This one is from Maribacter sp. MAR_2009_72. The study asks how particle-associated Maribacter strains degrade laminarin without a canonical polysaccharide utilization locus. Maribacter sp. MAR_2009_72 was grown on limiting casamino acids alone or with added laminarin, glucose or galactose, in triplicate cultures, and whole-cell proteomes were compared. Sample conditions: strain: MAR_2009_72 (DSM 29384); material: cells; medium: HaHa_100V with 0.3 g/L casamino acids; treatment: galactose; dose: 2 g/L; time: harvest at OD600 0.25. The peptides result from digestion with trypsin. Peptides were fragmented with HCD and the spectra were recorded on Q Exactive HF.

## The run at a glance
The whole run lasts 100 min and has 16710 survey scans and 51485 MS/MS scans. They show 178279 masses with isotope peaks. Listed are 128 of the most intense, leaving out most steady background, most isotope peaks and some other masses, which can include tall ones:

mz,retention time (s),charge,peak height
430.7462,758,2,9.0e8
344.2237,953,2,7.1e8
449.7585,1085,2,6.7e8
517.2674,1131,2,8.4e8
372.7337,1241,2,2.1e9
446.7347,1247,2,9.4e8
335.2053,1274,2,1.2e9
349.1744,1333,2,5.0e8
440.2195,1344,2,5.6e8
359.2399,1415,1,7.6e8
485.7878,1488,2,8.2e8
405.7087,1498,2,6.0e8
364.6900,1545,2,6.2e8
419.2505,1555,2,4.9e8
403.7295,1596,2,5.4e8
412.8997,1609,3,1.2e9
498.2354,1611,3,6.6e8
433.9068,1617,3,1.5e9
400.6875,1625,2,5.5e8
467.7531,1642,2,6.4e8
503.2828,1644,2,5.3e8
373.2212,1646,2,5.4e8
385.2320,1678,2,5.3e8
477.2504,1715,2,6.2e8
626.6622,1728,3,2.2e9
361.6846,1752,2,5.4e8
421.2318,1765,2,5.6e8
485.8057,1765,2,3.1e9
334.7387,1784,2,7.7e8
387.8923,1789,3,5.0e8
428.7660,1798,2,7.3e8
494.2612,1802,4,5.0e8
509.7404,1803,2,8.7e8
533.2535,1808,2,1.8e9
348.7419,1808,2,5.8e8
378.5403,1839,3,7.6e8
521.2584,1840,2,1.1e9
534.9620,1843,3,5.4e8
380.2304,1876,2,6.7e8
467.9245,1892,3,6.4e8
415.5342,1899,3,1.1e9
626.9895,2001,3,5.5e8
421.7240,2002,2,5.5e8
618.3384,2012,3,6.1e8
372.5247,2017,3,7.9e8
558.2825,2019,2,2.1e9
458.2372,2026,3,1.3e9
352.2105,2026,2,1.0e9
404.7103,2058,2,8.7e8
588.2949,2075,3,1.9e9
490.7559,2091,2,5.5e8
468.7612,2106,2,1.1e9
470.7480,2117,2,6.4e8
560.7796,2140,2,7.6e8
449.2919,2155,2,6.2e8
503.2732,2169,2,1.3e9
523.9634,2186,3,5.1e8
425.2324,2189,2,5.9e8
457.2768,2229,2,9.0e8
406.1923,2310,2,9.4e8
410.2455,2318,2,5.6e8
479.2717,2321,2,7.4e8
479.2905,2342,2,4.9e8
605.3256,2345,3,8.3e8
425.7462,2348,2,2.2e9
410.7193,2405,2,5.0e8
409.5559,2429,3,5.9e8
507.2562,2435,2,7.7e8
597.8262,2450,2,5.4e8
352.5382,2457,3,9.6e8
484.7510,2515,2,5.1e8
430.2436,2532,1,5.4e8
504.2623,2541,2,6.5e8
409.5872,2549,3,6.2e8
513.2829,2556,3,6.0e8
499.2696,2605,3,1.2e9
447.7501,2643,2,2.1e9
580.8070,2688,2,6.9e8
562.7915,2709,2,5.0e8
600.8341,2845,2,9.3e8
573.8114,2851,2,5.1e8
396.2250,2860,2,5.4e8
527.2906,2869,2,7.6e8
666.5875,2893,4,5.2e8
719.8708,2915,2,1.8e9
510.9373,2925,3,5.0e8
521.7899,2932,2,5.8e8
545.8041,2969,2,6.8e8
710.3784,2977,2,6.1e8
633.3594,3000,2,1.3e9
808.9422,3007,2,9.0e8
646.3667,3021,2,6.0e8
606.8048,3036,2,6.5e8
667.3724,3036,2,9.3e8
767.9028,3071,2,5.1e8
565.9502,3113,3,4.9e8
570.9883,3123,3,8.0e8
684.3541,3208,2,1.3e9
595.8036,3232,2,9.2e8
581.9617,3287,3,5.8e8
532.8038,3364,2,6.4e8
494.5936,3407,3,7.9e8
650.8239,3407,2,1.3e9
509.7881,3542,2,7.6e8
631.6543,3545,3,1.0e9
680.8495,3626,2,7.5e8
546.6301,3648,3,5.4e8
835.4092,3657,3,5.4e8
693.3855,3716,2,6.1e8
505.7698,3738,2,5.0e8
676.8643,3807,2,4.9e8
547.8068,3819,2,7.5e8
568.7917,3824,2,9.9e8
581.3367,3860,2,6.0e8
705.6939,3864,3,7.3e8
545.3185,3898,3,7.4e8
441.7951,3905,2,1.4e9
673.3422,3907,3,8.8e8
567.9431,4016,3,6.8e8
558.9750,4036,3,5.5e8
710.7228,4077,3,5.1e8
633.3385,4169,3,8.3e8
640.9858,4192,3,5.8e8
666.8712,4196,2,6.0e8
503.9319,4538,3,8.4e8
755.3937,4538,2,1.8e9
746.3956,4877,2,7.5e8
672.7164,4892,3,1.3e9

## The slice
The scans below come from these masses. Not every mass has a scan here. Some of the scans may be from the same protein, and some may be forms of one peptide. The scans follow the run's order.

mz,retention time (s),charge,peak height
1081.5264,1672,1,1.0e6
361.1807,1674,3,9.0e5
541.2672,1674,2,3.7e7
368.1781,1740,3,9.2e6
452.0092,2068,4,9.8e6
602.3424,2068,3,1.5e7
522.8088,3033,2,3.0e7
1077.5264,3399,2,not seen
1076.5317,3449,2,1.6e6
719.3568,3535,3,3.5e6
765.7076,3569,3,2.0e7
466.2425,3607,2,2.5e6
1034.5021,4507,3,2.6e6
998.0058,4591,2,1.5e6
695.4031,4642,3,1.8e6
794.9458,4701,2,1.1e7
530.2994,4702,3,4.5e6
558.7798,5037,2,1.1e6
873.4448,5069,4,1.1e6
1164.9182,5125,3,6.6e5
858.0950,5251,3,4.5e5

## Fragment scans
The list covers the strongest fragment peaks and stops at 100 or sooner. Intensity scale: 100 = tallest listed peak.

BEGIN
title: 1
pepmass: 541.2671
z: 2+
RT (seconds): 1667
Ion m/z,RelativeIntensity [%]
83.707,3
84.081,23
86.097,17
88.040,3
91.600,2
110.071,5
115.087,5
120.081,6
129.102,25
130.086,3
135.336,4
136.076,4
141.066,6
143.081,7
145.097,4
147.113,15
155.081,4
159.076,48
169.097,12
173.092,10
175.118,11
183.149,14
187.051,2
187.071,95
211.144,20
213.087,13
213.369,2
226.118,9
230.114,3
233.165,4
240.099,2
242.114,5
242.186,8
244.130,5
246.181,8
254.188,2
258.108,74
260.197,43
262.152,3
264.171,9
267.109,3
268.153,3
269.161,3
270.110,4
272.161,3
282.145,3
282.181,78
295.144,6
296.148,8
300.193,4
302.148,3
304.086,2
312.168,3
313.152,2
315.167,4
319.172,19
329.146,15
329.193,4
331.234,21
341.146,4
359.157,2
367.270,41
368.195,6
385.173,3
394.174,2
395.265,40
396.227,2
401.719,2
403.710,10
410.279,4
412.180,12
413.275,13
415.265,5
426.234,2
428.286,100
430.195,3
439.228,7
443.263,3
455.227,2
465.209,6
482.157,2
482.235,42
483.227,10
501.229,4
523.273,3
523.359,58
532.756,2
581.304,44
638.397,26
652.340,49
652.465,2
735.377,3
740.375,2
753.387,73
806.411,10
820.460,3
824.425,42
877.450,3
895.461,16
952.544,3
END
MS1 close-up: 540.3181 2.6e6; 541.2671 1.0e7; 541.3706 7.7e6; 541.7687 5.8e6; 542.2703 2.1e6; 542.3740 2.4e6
Peaks accounted for:
y1 +R 175.118
y2 +S 262.152
y3 +G 319.172
y4 +Y 482.235
y5 +V 581.304
y6 +A 652.340
y7 +T 753.387
y8 +A 824.425
y9 +A 895.461
b2 +DA 187.071
b3 +A 258.108
b4 +A 329.146
b5 +T 430.195
b6 +A 501.229
y3-NH3 302.148
y4-NH3 465.209
y7-H2O 735.377
y7-H2O^2 368.195
y8-H2O 806.411
y8-H2O^2 403.710
y9-H2O 877.450
y9-H2O^2 439.228
b3-H2O 240.099
b5-H2O 412.180
a1 88.040
a2 159.076
a3 230.114
parent-NH3^2 532.756
internal-AA-CO 115.087
internal-AA 143.081
internal-AT-CO 145.097
internal-AT-H2O 155.081
internal-AT 173.092
internal-AAT-H2O 226.118
internal-AAT 244.130
internal-TAV 272.161
internal-AAAT 315.167
Y immonium 136.076
ID: DAAATAVYGSR
Match probability: 0.99
Other contenders: none

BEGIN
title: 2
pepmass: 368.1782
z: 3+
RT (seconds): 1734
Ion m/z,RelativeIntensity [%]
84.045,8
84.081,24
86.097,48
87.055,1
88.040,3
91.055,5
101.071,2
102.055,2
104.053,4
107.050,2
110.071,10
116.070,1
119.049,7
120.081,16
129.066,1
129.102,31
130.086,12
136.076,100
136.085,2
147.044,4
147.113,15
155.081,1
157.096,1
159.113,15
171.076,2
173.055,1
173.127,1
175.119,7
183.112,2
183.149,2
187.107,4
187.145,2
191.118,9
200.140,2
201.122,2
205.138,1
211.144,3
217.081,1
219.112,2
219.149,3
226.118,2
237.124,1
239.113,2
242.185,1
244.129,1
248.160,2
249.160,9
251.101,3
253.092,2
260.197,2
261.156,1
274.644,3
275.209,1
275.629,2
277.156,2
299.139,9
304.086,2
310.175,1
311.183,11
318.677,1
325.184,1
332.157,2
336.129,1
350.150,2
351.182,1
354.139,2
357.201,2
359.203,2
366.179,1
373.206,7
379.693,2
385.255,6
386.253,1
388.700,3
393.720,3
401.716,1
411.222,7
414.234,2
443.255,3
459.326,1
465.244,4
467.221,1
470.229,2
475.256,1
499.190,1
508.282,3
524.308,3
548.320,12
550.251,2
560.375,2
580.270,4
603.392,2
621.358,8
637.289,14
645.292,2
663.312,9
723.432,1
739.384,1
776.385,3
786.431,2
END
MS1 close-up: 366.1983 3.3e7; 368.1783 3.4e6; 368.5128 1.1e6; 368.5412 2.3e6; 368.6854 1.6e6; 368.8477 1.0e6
Peaks accounted for:
y1 +K 147.113
y2 +Y 310.175
y3 +T 411.222
y4^2 +H 274.644
y5 +D 663.312
y5^2 332.157
y6 +L 776.385
y6^2 388.700
y7^2 +Y 470.229
y1-H2O 129.102
y1-NH3 130.086
y5-H2O 645.292
y6-H2O^2 379.693
a2 299.139
internal-HT 239.113
internal-YL-CO 249.160
internal-DH 253.092
internal-YL 277.156
internal-DHT-H2O 336.129
internal-DHT 354.139
internal-LDH 366.179
internal-LDHT 467.221
K-NH3 immonium 84.081
L/I immonium 86.097
D immonium 88.040
H immonium 110.071
Y immonium 136.076
ID: YYLDHTYK
Match probability: 0.99
Other contenders: none

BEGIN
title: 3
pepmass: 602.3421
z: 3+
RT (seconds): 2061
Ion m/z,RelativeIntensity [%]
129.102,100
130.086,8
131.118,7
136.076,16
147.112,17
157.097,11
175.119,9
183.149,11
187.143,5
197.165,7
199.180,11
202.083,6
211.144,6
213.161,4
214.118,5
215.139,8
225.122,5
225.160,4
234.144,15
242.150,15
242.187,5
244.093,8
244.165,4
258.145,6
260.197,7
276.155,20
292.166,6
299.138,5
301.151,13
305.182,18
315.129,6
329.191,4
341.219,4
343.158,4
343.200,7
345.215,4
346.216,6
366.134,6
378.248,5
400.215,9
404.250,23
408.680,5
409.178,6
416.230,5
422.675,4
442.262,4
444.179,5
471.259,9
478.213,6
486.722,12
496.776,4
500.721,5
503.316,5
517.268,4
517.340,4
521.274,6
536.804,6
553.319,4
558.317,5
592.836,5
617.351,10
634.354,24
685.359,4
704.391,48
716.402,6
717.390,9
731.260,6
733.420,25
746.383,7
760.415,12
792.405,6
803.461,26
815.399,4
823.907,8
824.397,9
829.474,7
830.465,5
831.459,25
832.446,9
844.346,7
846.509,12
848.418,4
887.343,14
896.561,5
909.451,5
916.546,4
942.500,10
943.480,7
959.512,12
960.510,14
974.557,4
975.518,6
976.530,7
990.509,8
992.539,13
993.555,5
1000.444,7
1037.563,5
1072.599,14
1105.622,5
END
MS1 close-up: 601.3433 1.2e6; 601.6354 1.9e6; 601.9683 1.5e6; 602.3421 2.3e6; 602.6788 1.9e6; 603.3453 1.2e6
Peaks accounted for:
y1 +K 147.112
y2 +E 276.155
y3 +K 404.250
y4 +I 517.340
y6 +DQ 760.415
y7 +A 831.459
y7^2 416.230
y8 +Q 959.512
y9 +L 1072.599
y9^2 536.804
b2 +KY 292.166
b4 +TQ 521.274
b5 +L 634.354
b6 +V 733.420
b7 +L 846.509
b8 +Q 974.557
y1-H2O 129.102
y1-NH3 130.086
y2-H2O 258.145
y8-NH3 942.500
y8-H2O^2 471.259
b6-NH3 716.402
b7-NH3 829.474
internal-QAD 315.129
internal-QLV 341.219
internal-TQLV 442.262
Y immonium 136.076
y8+i 960.510
ID: KYTQLVLQADQIKEK
Match probability: 0.99
Other contenders: none
Probable second peptide in the scan: GVMM[+15.9949]SHNNLVSNVVASK, charge 3, m/z 601.63; its peaks: b2 157.097, y2 234.144, y3 305.182, y5 503.316, y7 704.391, y8 803.461, b8 887.343, y9 916.546

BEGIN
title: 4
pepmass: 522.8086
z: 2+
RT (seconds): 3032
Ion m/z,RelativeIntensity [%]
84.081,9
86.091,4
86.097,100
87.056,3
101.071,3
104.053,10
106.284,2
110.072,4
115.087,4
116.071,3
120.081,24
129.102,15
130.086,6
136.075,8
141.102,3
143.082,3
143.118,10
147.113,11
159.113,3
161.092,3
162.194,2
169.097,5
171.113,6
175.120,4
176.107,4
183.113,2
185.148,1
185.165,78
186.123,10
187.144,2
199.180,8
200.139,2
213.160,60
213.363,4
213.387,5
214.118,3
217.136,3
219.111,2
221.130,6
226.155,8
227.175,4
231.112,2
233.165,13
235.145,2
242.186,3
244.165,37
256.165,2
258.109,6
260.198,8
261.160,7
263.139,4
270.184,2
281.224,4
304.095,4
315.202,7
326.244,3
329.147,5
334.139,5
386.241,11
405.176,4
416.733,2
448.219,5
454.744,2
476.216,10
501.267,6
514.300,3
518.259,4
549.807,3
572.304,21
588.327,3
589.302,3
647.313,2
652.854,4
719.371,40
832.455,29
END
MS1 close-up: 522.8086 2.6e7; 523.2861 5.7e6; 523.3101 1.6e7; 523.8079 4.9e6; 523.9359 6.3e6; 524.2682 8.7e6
Peaks accounted for:
y1 +K 147.113
y2 +P 244.165
y3 +A 315.202
y4 +A 386.241
y5 +D 501.267
y6 +A 572.304
y7 +F 719.371
y8 +I 832.455
y8^2 416.733
b2 +VL 213.160
b3 +I 326.244
y1-H2O 129.102
y1-NH3 130.086
y2-H2O 226.155
a2 185.165
internal-AA-CO 115.087
internal-AP-CO 141.102
internal-AA 143.082
internal-AP 169.097
internal-LI-CO 199.180
internal-FA 219.111
internal-LI 227.175
internal-IF-CO 233.165
internal-ADA 258.109
internal-IF 261.160
internal-ADAA 329.147
internal-FAD 334.139
internal-FADA 405.176
K-NH3 immonium 84.081
L/I immonium 86.097
F immonium 120.081
ID: VLIFADAAPK
Match probability: 0.99
Other contenders: none

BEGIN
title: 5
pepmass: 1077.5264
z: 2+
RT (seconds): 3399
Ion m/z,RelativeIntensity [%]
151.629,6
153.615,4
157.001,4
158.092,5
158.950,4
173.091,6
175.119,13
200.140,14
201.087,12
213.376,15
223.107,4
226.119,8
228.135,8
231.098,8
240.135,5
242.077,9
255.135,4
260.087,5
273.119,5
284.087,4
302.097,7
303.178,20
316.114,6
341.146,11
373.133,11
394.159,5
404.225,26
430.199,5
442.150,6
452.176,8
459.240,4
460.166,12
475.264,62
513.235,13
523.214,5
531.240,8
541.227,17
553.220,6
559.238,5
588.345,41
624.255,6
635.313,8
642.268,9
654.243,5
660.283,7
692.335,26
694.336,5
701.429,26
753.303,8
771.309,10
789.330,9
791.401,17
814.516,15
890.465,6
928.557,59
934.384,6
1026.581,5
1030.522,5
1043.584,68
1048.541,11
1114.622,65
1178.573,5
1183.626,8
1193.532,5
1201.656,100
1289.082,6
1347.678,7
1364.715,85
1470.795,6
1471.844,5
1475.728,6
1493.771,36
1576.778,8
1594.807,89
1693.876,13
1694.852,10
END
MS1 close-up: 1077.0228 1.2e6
Peaks accounted for:
y1 +R 175.119
y3 +GA 303.178
y4 +T 404.225
y5 +A 475.264
y6 +I 588.345
y7 +I 701.429
y8 +I 814.516
y9 +N 928.557
y10 +N[+0.9840] 1043.584
y11 +A 1114.622
y12 +S 1201.656
y13 +Y 1364.715
y14 +E 1493.771
y15 +T 1594.807
y16 +V 1693.876
b2 +AE 201.087
b3 +D 316.114
b4 +G 373.133
b5 +S 460.166
b6 +V 559.238
b7 +T 660.283
b8 +E 789.330
y1-NH3 158.092
y13-NH3 1347.678
b6-H2O 541.227
b7-H2O 642.268
b8-H2O 771.309
b9-H2O 934.384
a2 173.091
a6 531.240
internal-NI-CO 200.140
internal-NI 228.135
internal-TE 231.098
internal-DGS-H2O 242.077
internal-DGS 260.087
internal-EDG-H2O 284.087
internal-EDG 302.097
internal-TEY 394.159
ID: AEDGSVTEYSAN[+0.9840]NIIIATGAR with an M+1 precursor
Match probability: 0.85
Other contenders: none

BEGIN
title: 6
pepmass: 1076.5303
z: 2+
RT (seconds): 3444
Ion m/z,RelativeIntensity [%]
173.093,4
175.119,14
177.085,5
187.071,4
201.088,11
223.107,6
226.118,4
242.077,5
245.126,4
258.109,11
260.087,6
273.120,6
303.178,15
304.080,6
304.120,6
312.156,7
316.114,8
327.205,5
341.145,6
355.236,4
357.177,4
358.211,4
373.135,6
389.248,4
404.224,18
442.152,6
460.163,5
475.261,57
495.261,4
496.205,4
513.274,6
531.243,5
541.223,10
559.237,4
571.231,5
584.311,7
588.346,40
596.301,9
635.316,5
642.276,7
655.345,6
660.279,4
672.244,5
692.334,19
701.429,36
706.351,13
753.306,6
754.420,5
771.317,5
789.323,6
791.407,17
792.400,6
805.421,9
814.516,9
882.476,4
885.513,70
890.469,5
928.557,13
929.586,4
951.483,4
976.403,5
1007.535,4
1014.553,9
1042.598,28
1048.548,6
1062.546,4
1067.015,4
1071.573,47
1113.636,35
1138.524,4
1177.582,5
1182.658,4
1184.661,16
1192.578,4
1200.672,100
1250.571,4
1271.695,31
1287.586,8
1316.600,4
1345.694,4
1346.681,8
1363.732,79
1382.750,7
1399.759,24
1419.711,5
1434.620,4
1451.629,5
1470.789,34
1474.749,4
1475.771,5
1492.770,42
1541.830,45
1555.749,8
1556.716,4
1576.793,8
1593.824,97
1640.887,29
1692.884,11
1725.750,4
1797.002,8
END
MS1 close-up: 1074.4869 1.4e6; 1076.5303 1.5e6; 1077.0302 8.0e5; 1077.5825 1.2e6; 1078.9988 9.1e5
Peaks accounted for:
y1 +R 175.119
y3 +GA 303.178
y4 +T 404.224
y5 +A 475.261
y6 +I 588.346
y7 +I 701.429
y8 +I 814.516
y9 +N 928.557
y10 +N 1042.598
y11 +A 1113.636
y12 +S 1200.672
y13 +Y 1363.732
y14 +E 1492.770
y15 +T 1593.824
y16 +V 1692.884
y17^2 +S 890.469
b2 +AE 201.088
b3 +D 316.114
b4 +G 373.135
b5 +S 460.163
b6 +V 559.237
b7 +T 660.279
b8 +E 789.323
b14 1451.629
y12-H2O 1182.658
y14-H2O 1474.749
y15-NH3 1576.793
b5-H2O 442.152
b6-H2O 541.223
b7-H2O 642.276
b8-H2O 771.317
a2 173.093
a6 531.243
internal-DGS-H2O 242.077
internal-DGS 260.087
internal-SAN 273.120
ID: AEDGSVTEYSANNIIIATGAR
Match probability: 0.99
Other contenders: none

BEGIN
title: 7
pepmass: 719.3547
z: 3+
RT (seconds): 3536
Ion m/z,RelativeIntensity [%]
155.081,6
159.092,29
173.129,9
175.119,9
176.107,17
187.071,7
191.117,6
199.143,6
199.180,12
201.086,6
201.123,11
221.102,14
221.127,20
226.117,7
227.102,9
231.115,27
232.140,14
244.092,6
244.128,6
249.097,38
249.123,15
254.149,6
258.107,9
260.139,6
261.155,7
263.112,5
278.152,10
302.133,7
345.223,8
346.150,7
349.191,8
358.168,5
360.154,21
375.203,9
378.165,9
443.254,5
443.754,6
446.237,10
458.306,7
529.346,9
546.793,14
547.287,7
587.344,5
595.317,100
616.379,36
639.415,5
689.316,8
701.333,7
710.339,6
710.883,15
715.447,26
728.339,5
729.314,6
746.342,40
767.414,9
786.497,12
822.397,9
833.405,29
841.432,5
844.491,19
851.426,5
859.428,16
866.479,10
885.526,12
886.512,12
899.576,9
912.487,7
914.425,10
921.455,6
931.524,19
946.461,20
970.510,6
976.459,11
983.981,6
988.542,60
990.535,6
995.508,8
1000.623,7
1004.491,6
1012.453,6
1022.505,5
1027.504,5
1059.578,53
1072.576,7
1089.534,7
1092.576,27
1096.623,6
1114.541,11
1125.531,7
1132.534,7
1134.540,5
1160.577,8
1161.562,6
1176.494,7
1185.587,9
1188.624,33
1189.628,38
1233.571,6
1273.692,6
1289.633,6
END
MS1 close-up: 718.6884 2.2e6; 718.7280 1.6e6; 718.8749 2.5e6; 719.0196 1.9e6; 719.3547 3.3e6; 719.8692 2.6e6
Peaks accounted for:
y4 375.203
y5 +A 446.237
y7 +NE 689.316
y8 +G 746.342
y9 +L 859.428
y10 +S 946.461
y11 +W 1132.534
y12 +T 1233.571
b2 +DK 244.128
b3 +N 358.168
b7 822.397
b8 +V 921.455
b9 +T 1022.505
b19^2 1004.491
y8-H2O 728.339
y8-NH3 729.314
y9-H2O 841.432
y11-H2O 1114.541
b2-H2O 226.117
b2-NH3 227.102
b6-H2O^2 346.150
W immonium 159.092
ID: DKNYTSIVTWSLGNEAGNGK with an M+2 precursor
Match probability: 0.99
Other contenders: none

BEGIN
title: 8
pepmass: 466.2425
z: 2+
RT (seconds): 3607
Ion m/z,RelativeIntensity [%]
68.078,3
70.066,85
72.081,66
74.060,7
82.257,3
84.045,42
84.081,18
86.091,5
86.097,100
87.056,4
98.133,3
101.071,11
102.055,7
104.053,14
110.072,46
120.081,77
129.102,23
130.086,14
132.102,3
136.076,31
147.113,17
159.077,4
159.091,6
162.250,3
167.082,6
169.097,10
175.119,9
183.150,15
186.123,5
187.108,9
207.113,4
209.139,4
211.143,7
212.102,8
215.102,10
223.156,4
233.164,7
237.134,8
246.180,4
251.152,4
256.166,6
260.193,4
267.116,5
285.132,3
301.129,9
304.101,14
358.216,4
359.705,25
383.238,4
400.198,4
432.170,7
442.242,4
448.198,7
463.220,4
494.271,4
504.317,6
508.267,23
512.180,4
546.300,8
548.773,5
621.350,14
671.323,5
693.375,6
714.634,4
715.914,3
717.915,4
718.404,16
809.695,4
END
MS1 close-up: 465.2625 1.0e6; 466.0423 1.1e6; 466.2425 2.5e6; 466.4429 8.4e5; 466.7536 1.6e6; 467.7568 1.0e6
Peaks accounted for: -
ID: no reliable match

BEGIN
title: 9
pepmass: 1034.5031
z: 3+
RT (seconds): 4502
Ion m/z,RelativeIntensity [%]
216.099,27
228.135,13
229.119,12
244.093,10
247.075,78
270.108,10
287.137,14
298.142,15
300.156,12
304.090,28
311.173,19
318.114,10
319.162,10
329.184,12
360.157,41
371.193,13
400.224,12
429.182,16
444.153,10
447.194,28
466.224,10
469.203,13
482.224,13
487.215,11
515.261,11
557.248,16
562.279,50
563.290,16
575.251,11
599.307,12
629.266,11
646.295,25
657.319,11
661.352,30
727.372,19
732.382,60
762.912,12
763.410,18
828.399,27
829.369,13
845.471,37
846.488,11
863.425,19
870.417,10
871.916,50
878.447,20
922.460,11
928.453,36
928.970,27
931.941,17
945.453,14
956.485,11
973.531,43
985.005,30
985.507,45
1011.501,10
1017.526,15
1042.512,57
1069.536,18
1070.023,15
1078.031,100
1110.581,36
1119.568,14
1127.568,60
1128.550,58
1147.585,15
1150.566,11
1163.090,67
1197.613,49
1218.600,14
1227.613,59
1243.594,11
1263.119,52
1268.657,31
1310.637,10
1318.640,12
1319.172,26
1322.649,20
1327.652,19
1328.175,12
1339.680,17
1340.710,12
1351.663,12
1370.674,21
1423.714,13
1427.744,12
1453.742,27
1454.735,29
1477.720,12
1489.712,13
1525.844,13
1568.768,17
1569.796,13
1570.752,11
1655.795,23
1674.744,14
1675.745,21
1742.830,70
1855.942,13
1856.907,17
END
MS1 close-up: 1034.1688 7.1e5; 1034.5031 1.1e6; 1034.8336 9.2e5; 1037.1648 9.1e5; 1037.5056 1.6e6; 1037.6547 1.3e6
Peaks accounted for:
y4 562.279
y5 +V 661.352
y6 +A 732.382
y7 +I 845.471
y8 +Q 973.531
y9 +H 1110.581
y10 +S 1197.613
y10^2 599.307
y11 +A 1268.657
y12 +A 1339.680
y13 +N 1453.742
y13^2 727.372
y14 +D 1568.768
y15 +S 1655.795
y15^2 828.399
y16 +S 1742.830
y16^2 871.916
y17 +I 1855.942
y17^2 928.453
y18^2 +L 985.005
y19^2 +D 1042.512
y20^2 +A 1078.031
y21^2 +V 1127.568
y22^2 +A 1163.090
y23^2 +E 1227.613
y24^2 +A 1263.119
y26^2 +SQ 1370.674
b2 +MD 247.075
b3 +L 360.157
b4 +S 447.194
b5 +Q 575.251
b6 +A 646.295
b9 +EAV 945.453
y8-NH3 956.485
y12-NH3 1322.649
y20-NH3^2 1069.536
y23-H2O^2 1218.600
y25-NH3^2 1318.640
b4-H2O 429.182
b5-H2O 557.248
b6-NH3 629.266
internal-SQ 216.099
internal-VQ 228.135
internal-DL 229.119
internal-SQA 287.137
internal-EAV 300.156
internal-LSQ-H2O 311.173
internal-LSQ 329.184
internal-AEAV 371.193
y18^2+i 985.507
y13+i 1454.735
ID: MDLSQAEAVADLISSDNAASHQIAVQQMR with an M+2 precursor
Match probability: 0.99
Other contenders: none

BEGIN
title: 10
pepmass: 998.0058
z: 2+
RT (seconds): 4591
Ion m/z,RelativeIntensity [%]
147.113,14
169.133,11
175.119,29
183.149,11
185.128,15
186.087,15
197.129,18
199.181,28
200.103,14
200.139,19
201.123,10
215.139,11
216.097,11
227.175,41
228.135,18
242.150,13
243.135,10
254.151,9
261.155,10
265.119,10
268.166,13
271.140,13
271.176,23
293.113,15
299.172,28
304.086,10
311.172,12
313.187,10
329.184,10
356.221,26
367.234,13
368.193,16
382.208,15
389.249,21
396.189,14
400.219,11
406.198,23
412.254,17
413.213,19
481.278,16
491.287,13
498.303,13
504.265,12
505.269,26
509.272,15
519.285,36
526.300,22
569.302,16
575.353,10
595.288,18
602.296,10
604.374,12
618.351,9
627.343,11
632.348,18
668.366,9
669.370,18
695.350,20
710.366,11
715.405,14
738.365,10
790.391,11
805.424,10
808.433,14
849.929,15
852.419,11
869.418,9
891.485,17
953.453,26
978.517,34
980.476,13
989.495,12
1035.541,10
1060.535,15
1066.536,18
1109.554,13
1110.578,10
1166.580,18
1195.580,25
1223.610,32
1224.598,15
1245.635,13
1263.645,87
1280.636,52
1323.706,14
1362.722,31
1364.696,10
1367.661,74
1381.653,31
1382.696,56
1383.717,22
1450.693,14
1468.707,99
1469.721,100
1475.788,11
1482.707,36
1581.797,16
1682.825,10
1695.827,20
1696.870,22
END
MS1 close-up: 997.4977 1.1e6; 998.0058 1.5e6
Peaks accounted for:
y1 +K 147.113
y4 +DEI 504.265
y6 +FS 738.365
y7 +N 852.419
y8 +T 953.453
y9 +L 1066.536
y10 +E 1195.580
y11 +W 1381.653
y12 +T 1482.707
y14 +SL 1682.825
b2 +AL 185.128
b3 +Q 313.187
b4 +S 400.219
b4-H2O 382.208
parent-NH3^2 989.495
ID: ALQSLTWELTNFSDEIK
Match probability: 0.90
Other contenders: none
Probable second peptide in the scan: AAGVNITSGGGMSGSATSVTIR, charge 2, m/z 997.50; its peaks: y1 175.119, b3 200.103, b4 299.172, y3 389.249, b5 413.213, b6 526.300, y5 575.353, b7 627.343, y9 891.485, y10 978.517, y11 1109.554, y12 1166.580, y13 1223.610, y15 1367.661, y16 1468.707, y18 1695.827

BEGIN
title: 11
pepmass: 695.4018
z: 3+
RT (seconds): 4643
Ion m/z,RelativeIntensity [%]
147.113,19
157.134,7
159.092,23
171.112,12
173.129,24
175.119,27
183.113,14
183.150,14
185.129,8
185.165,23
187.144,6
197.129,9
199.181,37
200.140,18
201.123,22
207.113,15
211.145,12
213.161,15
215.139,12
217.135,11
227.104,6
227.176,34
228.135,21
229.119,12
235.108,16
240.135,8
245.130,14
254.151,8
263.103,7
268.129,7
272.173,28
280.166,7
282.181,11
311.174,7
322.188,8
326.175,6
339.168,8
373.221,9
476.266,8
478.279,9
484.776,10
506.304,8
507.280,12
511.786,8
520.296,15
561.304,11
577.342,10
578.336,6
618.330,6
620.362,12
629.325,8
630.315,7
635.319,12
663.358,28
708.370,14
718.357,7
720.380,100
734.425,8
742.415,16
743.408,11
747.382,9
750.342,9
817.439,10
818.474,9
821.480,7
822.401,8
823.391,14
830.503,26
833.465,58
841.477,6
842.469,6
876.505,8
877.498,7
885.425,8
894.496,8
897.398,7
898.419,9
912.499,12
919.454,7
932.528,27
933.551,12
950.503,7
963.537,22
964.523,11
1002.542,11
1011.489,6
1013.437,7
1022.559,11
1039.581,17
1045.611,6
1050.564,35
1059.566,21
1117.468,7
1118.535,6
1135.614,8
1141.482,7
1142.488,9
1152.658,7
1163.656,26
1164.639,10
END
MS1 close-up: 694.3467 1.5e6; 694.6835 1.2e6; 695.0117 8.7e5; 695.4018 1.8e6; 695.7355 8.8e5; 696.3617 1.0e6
Peaks accounted for:
y1 +R 175.119
y2 +F 322.188
y6 663.358
y7 +G 720.380
y8 +I 833.465
y9 +V 932.528
y10 +I 1045.611
b2 +QV 228.135
b9^2 484.776
b10 +A 1039.581
b10^2 520.296
b11 +I 1152.658
b9-NH3^2 476.266
b10-NH3 1022.559
b10-NH3^2 511.786
a2 200.140
ID: QVVDKGIEVAIVIGGGNIFR
Match probability: 0.90
Other contenders: none

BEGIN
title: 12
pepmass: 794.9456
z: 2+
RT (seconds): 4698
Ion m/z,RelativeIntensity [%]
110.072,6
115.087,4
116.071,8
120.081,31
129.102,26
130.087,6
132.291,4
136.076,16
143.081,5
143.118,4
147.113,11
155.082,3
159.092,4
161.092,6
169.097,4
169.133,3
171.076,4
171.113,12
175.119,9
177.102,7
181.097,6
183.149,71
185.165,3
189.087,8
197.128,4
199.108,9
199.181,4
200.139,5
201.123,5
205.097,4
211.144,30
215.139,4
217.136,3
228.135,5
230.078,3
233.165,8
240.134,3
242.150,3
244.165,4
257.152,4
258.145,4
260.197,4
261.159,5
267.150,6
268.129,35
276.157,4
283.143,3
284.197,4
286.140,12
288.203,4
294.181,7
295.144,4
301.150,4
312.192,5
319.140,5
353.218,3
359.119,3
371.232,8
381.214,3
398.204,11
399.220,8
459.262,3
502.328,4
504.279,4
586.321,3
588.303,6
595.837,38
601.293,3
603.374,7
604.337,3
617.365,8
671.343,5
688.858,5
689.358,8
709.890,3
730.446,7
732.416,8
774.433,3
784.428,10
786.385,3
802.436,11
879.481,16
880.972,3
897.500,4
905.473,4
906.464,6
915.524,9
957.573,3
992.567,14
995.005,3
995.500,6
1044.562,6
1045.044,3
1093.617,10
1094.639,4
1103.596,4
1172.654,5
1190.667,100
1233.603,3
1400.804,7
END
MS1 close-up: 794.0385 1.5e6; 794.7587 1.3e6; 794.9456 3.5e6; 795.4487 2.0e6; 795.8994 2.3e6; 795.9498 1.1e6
Peaks accounted for:
y1 +K 147.113
y2 +Q[+0.9840] 276.157
y4 +LI 502.328
y5 +T 603.374
y6 +E 732.416
y7 +F 879.481
y8 +L 992.567
y9 +T 1093.617
y10 +P 1190.667
y10^2 595.837
y12 +PI 1400.804
b2 +ST 189.087
b3 +P 286.140
b4 +I 399.220
y1-H2O 129.102
y1-NH3 130.087
y3-H2O 371.232
y10-H2O 1172.654
b2-H2O 171.076
b3-H2O 268.129
b4-H2O 381.214
a2 161.092
a3 258.145
internal-TPI-H2O 294.181
internal-TPI 312.192
internal-PTLF 459.262
internal-PTLFE 588.303
F immonium 120.081
ID: STPIPTLFETLIQ[+0.9840]K
Match probability: 0.99
Other contenders: none

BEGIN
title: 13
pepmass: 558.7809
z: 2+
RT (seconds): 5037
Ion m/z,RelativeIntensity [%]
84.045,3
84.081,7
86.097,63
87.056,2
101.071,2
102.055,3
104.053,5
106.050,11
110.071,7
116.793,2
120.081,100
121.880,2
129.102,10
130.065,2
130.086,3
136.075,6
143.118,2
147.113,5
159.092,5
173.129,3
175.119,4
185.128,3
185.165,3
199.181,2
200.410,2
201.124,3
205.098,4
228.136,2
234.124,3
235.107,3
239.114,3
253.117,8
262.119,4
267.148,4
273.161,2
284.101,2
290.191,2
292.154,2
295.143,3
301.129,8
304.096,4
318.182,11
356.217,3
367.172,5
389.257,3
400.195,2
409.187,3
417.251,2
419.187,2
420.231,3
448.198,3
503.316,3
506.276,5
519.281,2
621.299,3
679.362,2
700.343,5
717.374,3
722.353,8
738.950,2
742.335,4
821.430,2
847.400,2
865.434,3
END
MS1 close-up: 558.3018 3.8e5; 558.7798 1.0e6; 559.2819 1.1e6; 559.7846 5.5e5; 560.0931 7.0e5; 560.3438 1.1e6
Peaks accounted for:
y1 +S 106.050
y2 +F 253.117
b2 +FG 205.098
b3 +L 318.182
b4 +V 417.251
b6 +WN 717.374
y2-H2O 235.107
b6-NH3 700.343
a4 389.257
internal-NF-CO 234.124
internal-NF 262.119
internal-FF-CO 267.148
internal-FF 295.143
internal-WN 301.129
internal-NFF 409.187
internal-WNF 448.198
L/I immonium 86.097
N immonium 87.056
F immonium 120.081
W immonium 159.092
ID: FGLVWNFFS
Match probability: 0.80
Other contenders: none

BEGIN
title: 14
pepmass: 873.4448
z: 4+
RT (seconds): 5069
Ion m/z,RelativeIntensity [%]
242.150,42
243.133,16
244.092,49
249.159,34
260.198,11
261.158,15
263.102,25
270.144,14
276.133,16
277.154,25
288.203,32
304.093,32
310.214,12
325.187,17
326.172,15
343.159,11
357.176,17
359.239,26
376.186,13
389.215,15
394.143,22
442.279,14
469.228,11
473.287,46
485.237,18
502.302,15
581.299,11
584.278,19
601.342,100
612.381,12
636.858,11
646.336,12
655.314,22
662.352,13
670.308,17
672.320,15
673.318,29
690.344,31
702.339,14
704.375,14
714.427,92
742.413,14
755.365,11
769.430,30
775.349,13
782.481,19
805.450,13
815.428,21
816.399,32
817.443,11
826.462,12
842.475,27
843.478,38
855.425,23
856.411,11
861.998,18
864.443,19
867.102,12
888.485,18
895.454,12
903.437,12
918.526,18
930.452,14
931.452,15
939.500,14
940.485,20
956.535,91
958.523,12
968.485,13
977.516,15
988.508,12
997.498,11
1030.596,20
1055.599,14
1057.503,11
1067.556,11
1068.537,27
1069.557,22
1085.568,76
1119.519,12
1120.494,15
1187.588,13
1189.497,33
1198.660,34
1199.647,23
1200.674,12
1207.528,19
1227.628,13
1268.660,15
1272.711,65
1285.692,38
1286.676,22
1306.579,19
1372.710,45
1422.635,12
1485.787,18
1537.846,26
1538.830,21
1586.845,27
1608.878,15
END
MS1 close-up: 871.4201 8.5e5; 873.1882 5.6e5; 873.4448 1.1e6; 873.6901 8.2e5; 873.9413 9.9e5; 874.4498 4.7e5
Peaks accounted for:
y2 +LR 288.203
y3 +A 359.239
y4 +N 473.287
y5 +Q 601.342
y6 +L 714.427
y7 +Q 842.475
y8 +N 956.535
y9 +E 1085.568
y10 +I 1198.660
y11 +S 1285.692
y12 +S 1372.710
y13 +L 1485.787
y14 +T 1586.845
b2 +LY 277.154
b6 690.344
b10 1120.494
b11 +S 1207.528
b12 +V 1306.579
y8-NH3 939.500
y9-H2O 1067.556
y9-NH3 1068.537
y11-NH3 1268.660
b6-NH3 673.318
b11-H2O 1189.497
a2 249.159
a6 662.352
internal-QL 242.150
internal-IE 243.133
internal-EN 244.092
internal-VDQ 343.159
internal-DQL 357.176
internal-DQLQ 485.237
y7+i 843.478
ID: LYENGLGDEESVDQLQITLSSIENQLQNALR with an M+1 precursor
Match probability: 0.95
Other contenders: none

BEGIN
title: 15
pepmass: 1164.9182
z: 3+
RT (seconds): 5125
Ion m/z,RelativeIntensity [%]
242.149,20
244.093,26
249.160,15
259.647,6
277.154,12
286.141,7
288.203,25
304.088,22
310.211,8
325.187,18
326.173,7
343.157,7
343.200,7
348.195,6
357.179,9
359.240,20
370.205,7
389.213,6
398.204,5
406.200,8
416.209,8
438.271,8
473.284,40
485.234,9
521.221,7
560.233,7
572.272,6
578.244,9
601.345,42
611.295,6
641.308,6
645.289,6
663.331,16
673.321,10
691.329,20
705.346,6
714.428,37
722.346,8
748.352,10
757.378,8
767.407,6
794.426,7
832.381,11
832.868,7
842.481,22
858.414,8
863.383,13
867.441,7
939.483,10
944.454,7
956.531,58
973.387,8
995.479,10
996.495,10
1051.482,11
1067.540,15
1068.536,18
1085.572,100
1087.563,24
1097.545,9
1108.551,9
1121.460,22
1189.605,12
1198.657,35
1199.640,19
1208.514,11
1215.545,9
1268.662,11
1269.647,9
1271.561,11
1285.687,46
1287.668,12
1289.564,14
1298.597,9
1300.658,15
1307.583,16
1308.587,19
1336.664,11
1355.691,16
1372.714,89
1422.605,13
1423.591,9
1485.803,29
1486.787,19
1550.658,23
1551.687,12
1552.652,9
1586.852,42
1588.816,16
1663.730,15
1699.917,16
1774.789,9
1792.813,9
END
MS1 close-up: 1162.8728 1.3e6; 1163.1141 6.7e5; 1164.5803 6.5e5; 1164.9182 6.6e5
Peaks accounted for:
y2 +LR 288.203
y3 +A 359.240
y4 +N 473.284
y5 +Q 601.345
y6 +L 714.428
y7 +Q 842.481
y8 +N 956.531
y9 +E 1085.572
y10 +I 1198.657
y11 +S 1285.687
y12 +S 1372.714
y13 +L 1485.803
y14 +T 1586.852
y15 +I 1699.917
b2 +LY 277.154
b3 +E 406.200
b4 +N[+0.9840] 521.221
b5 +G 578.244
b6 +L 691.329
b7 +G 748.352
b8 +D 863.383
b10 +EE 1121.460
b11 +S 1208.514
b12 +V 1307.583
b13 +D 1422.605
b14 +Q 1550.658
b15 +L 1663.730
y8-NH3 939.483
y9-H2O 1067.540
y9-NH3 1068.536
y11-NH3 1268.662
y12-NH3 1355.691
b5-H2O 560.233
b6-H2O 673.321
b12-H2O 1289.564
b16-NH3 1774.789
a2 249.160
a6 663.331
internal-QL 242.149
internal-DQ 244.093
internal-N[+0.9840]GL 286.141
internal-QIT-H2O 325.187
internal-QIT 343.200
internal-DQL 357.179
internal-DQLQ 485.234
b12+i 1308.587
ID: LYEN[+0.9840]GLGDEESVDQLQITLSSIENQLQNALR with an M+2 precursor
Match probability: 0.90
Other contenders: none

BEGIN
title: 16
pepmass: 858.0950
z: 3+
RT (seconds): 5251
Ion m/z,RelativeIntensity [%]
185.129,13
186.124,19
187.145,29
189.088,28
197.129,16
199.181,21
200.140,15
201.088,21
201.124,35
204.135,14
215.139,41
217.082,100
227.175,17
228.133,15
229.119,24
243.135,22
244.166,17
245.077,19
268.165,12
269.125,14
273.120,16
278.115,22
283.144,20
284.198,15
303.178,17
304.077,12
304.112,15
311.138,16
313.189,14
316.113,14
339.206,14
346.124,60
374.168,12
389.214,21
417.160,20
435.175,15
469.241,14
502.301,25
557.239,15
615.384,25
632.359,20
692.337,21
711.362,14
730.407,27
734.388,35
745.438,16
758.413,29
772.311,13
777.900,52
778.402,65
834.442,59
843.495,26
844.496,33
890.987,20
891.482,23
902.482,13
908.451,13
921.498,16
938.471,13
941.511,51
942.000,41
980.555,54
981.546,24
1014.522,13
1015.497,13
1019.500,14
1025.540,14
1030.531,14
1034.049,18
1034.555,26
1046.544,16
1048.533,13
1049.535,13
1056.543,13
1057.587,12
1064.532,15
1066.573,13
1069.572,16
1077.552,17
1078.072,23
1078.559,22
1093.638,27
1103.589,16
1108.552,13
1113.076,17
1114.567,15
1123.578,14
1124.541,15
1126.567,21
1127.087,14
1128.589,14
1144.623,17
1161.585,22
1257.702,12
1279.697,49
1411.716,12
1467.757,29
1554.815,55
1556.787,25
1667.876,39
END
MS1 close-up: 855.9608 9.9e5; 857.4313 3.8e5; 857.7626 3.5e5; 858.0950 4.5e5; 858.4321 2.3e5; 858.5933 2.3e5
Peaks accounted for: -
ID: unknown
Several fragments fit a peptide of similar m/z: TDEASGQTIISGMGELHLDIIVDR, charge 3, m/z 857.43; its peaks: b2 217.082, b3 346.124, y3 389.214, b4 417.160, y4 502.301, y5 615.384, y6 730.407, y7 843.495, y8 980.555, y9 1093.638, y11 1279.697, y13 1467.757, y15 1667.876

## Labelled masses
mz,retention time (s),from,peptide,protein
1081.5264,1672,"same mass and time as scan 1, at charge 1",DAAATAVYGSR,-
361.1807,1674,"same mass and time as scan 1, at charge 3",DAAATAVYGSR,-
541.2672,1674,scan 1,DAAATAVYGSR,-
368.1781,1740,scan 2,YYLDHTYK,Porin (A0A223V810)
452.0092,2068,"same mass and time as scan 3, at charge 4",KYTQLVLQADQIKEK,-
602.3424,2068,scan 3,KYTQLVLQADQIKEK,-
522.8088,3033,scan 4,VLIFADAAPK,-
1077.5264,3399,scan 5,AEDGSVTEYSAN[+0.9840]NIIIATGAR with an M+1 precursor,-
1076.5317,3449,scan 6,AEDGSVTEYSANNIIIATGAR,-
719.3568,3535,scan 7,DKNYTSIVTWSLGNEAGNGK with an M+2 precursor,-
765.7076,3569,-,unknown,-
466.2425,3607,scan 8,unknown,-
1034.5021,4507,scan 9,MDLSQAEAVADLISSDNAASHQIAVQQMR with an M+2 precursor,-
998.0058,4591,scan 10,ALQSLTWELTNFSDEIK,-
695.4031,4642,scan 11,QVVDKGIEVAIVIGGGNIFR,-
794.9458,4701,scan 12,STPIPTLFETLIQ[+0.9840]K,-
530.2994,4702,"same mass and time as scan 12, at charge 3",STPIPTLFETLIQ[+0.9840]K,-
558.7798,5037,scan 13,FGLVWNFFS (uncertain),"Porin (A0A223V810), if the peptide is right"
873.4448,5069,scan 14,LYENGLGDEESVDQLQITLSSIENQLQNALR with an M+1 precursor,-
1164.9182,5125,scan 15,LYEN[+0.9840]GLGDEESVDQLQITLSSIENQLQNALR with an M+2 precursor,-
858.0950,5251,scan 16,unknown,-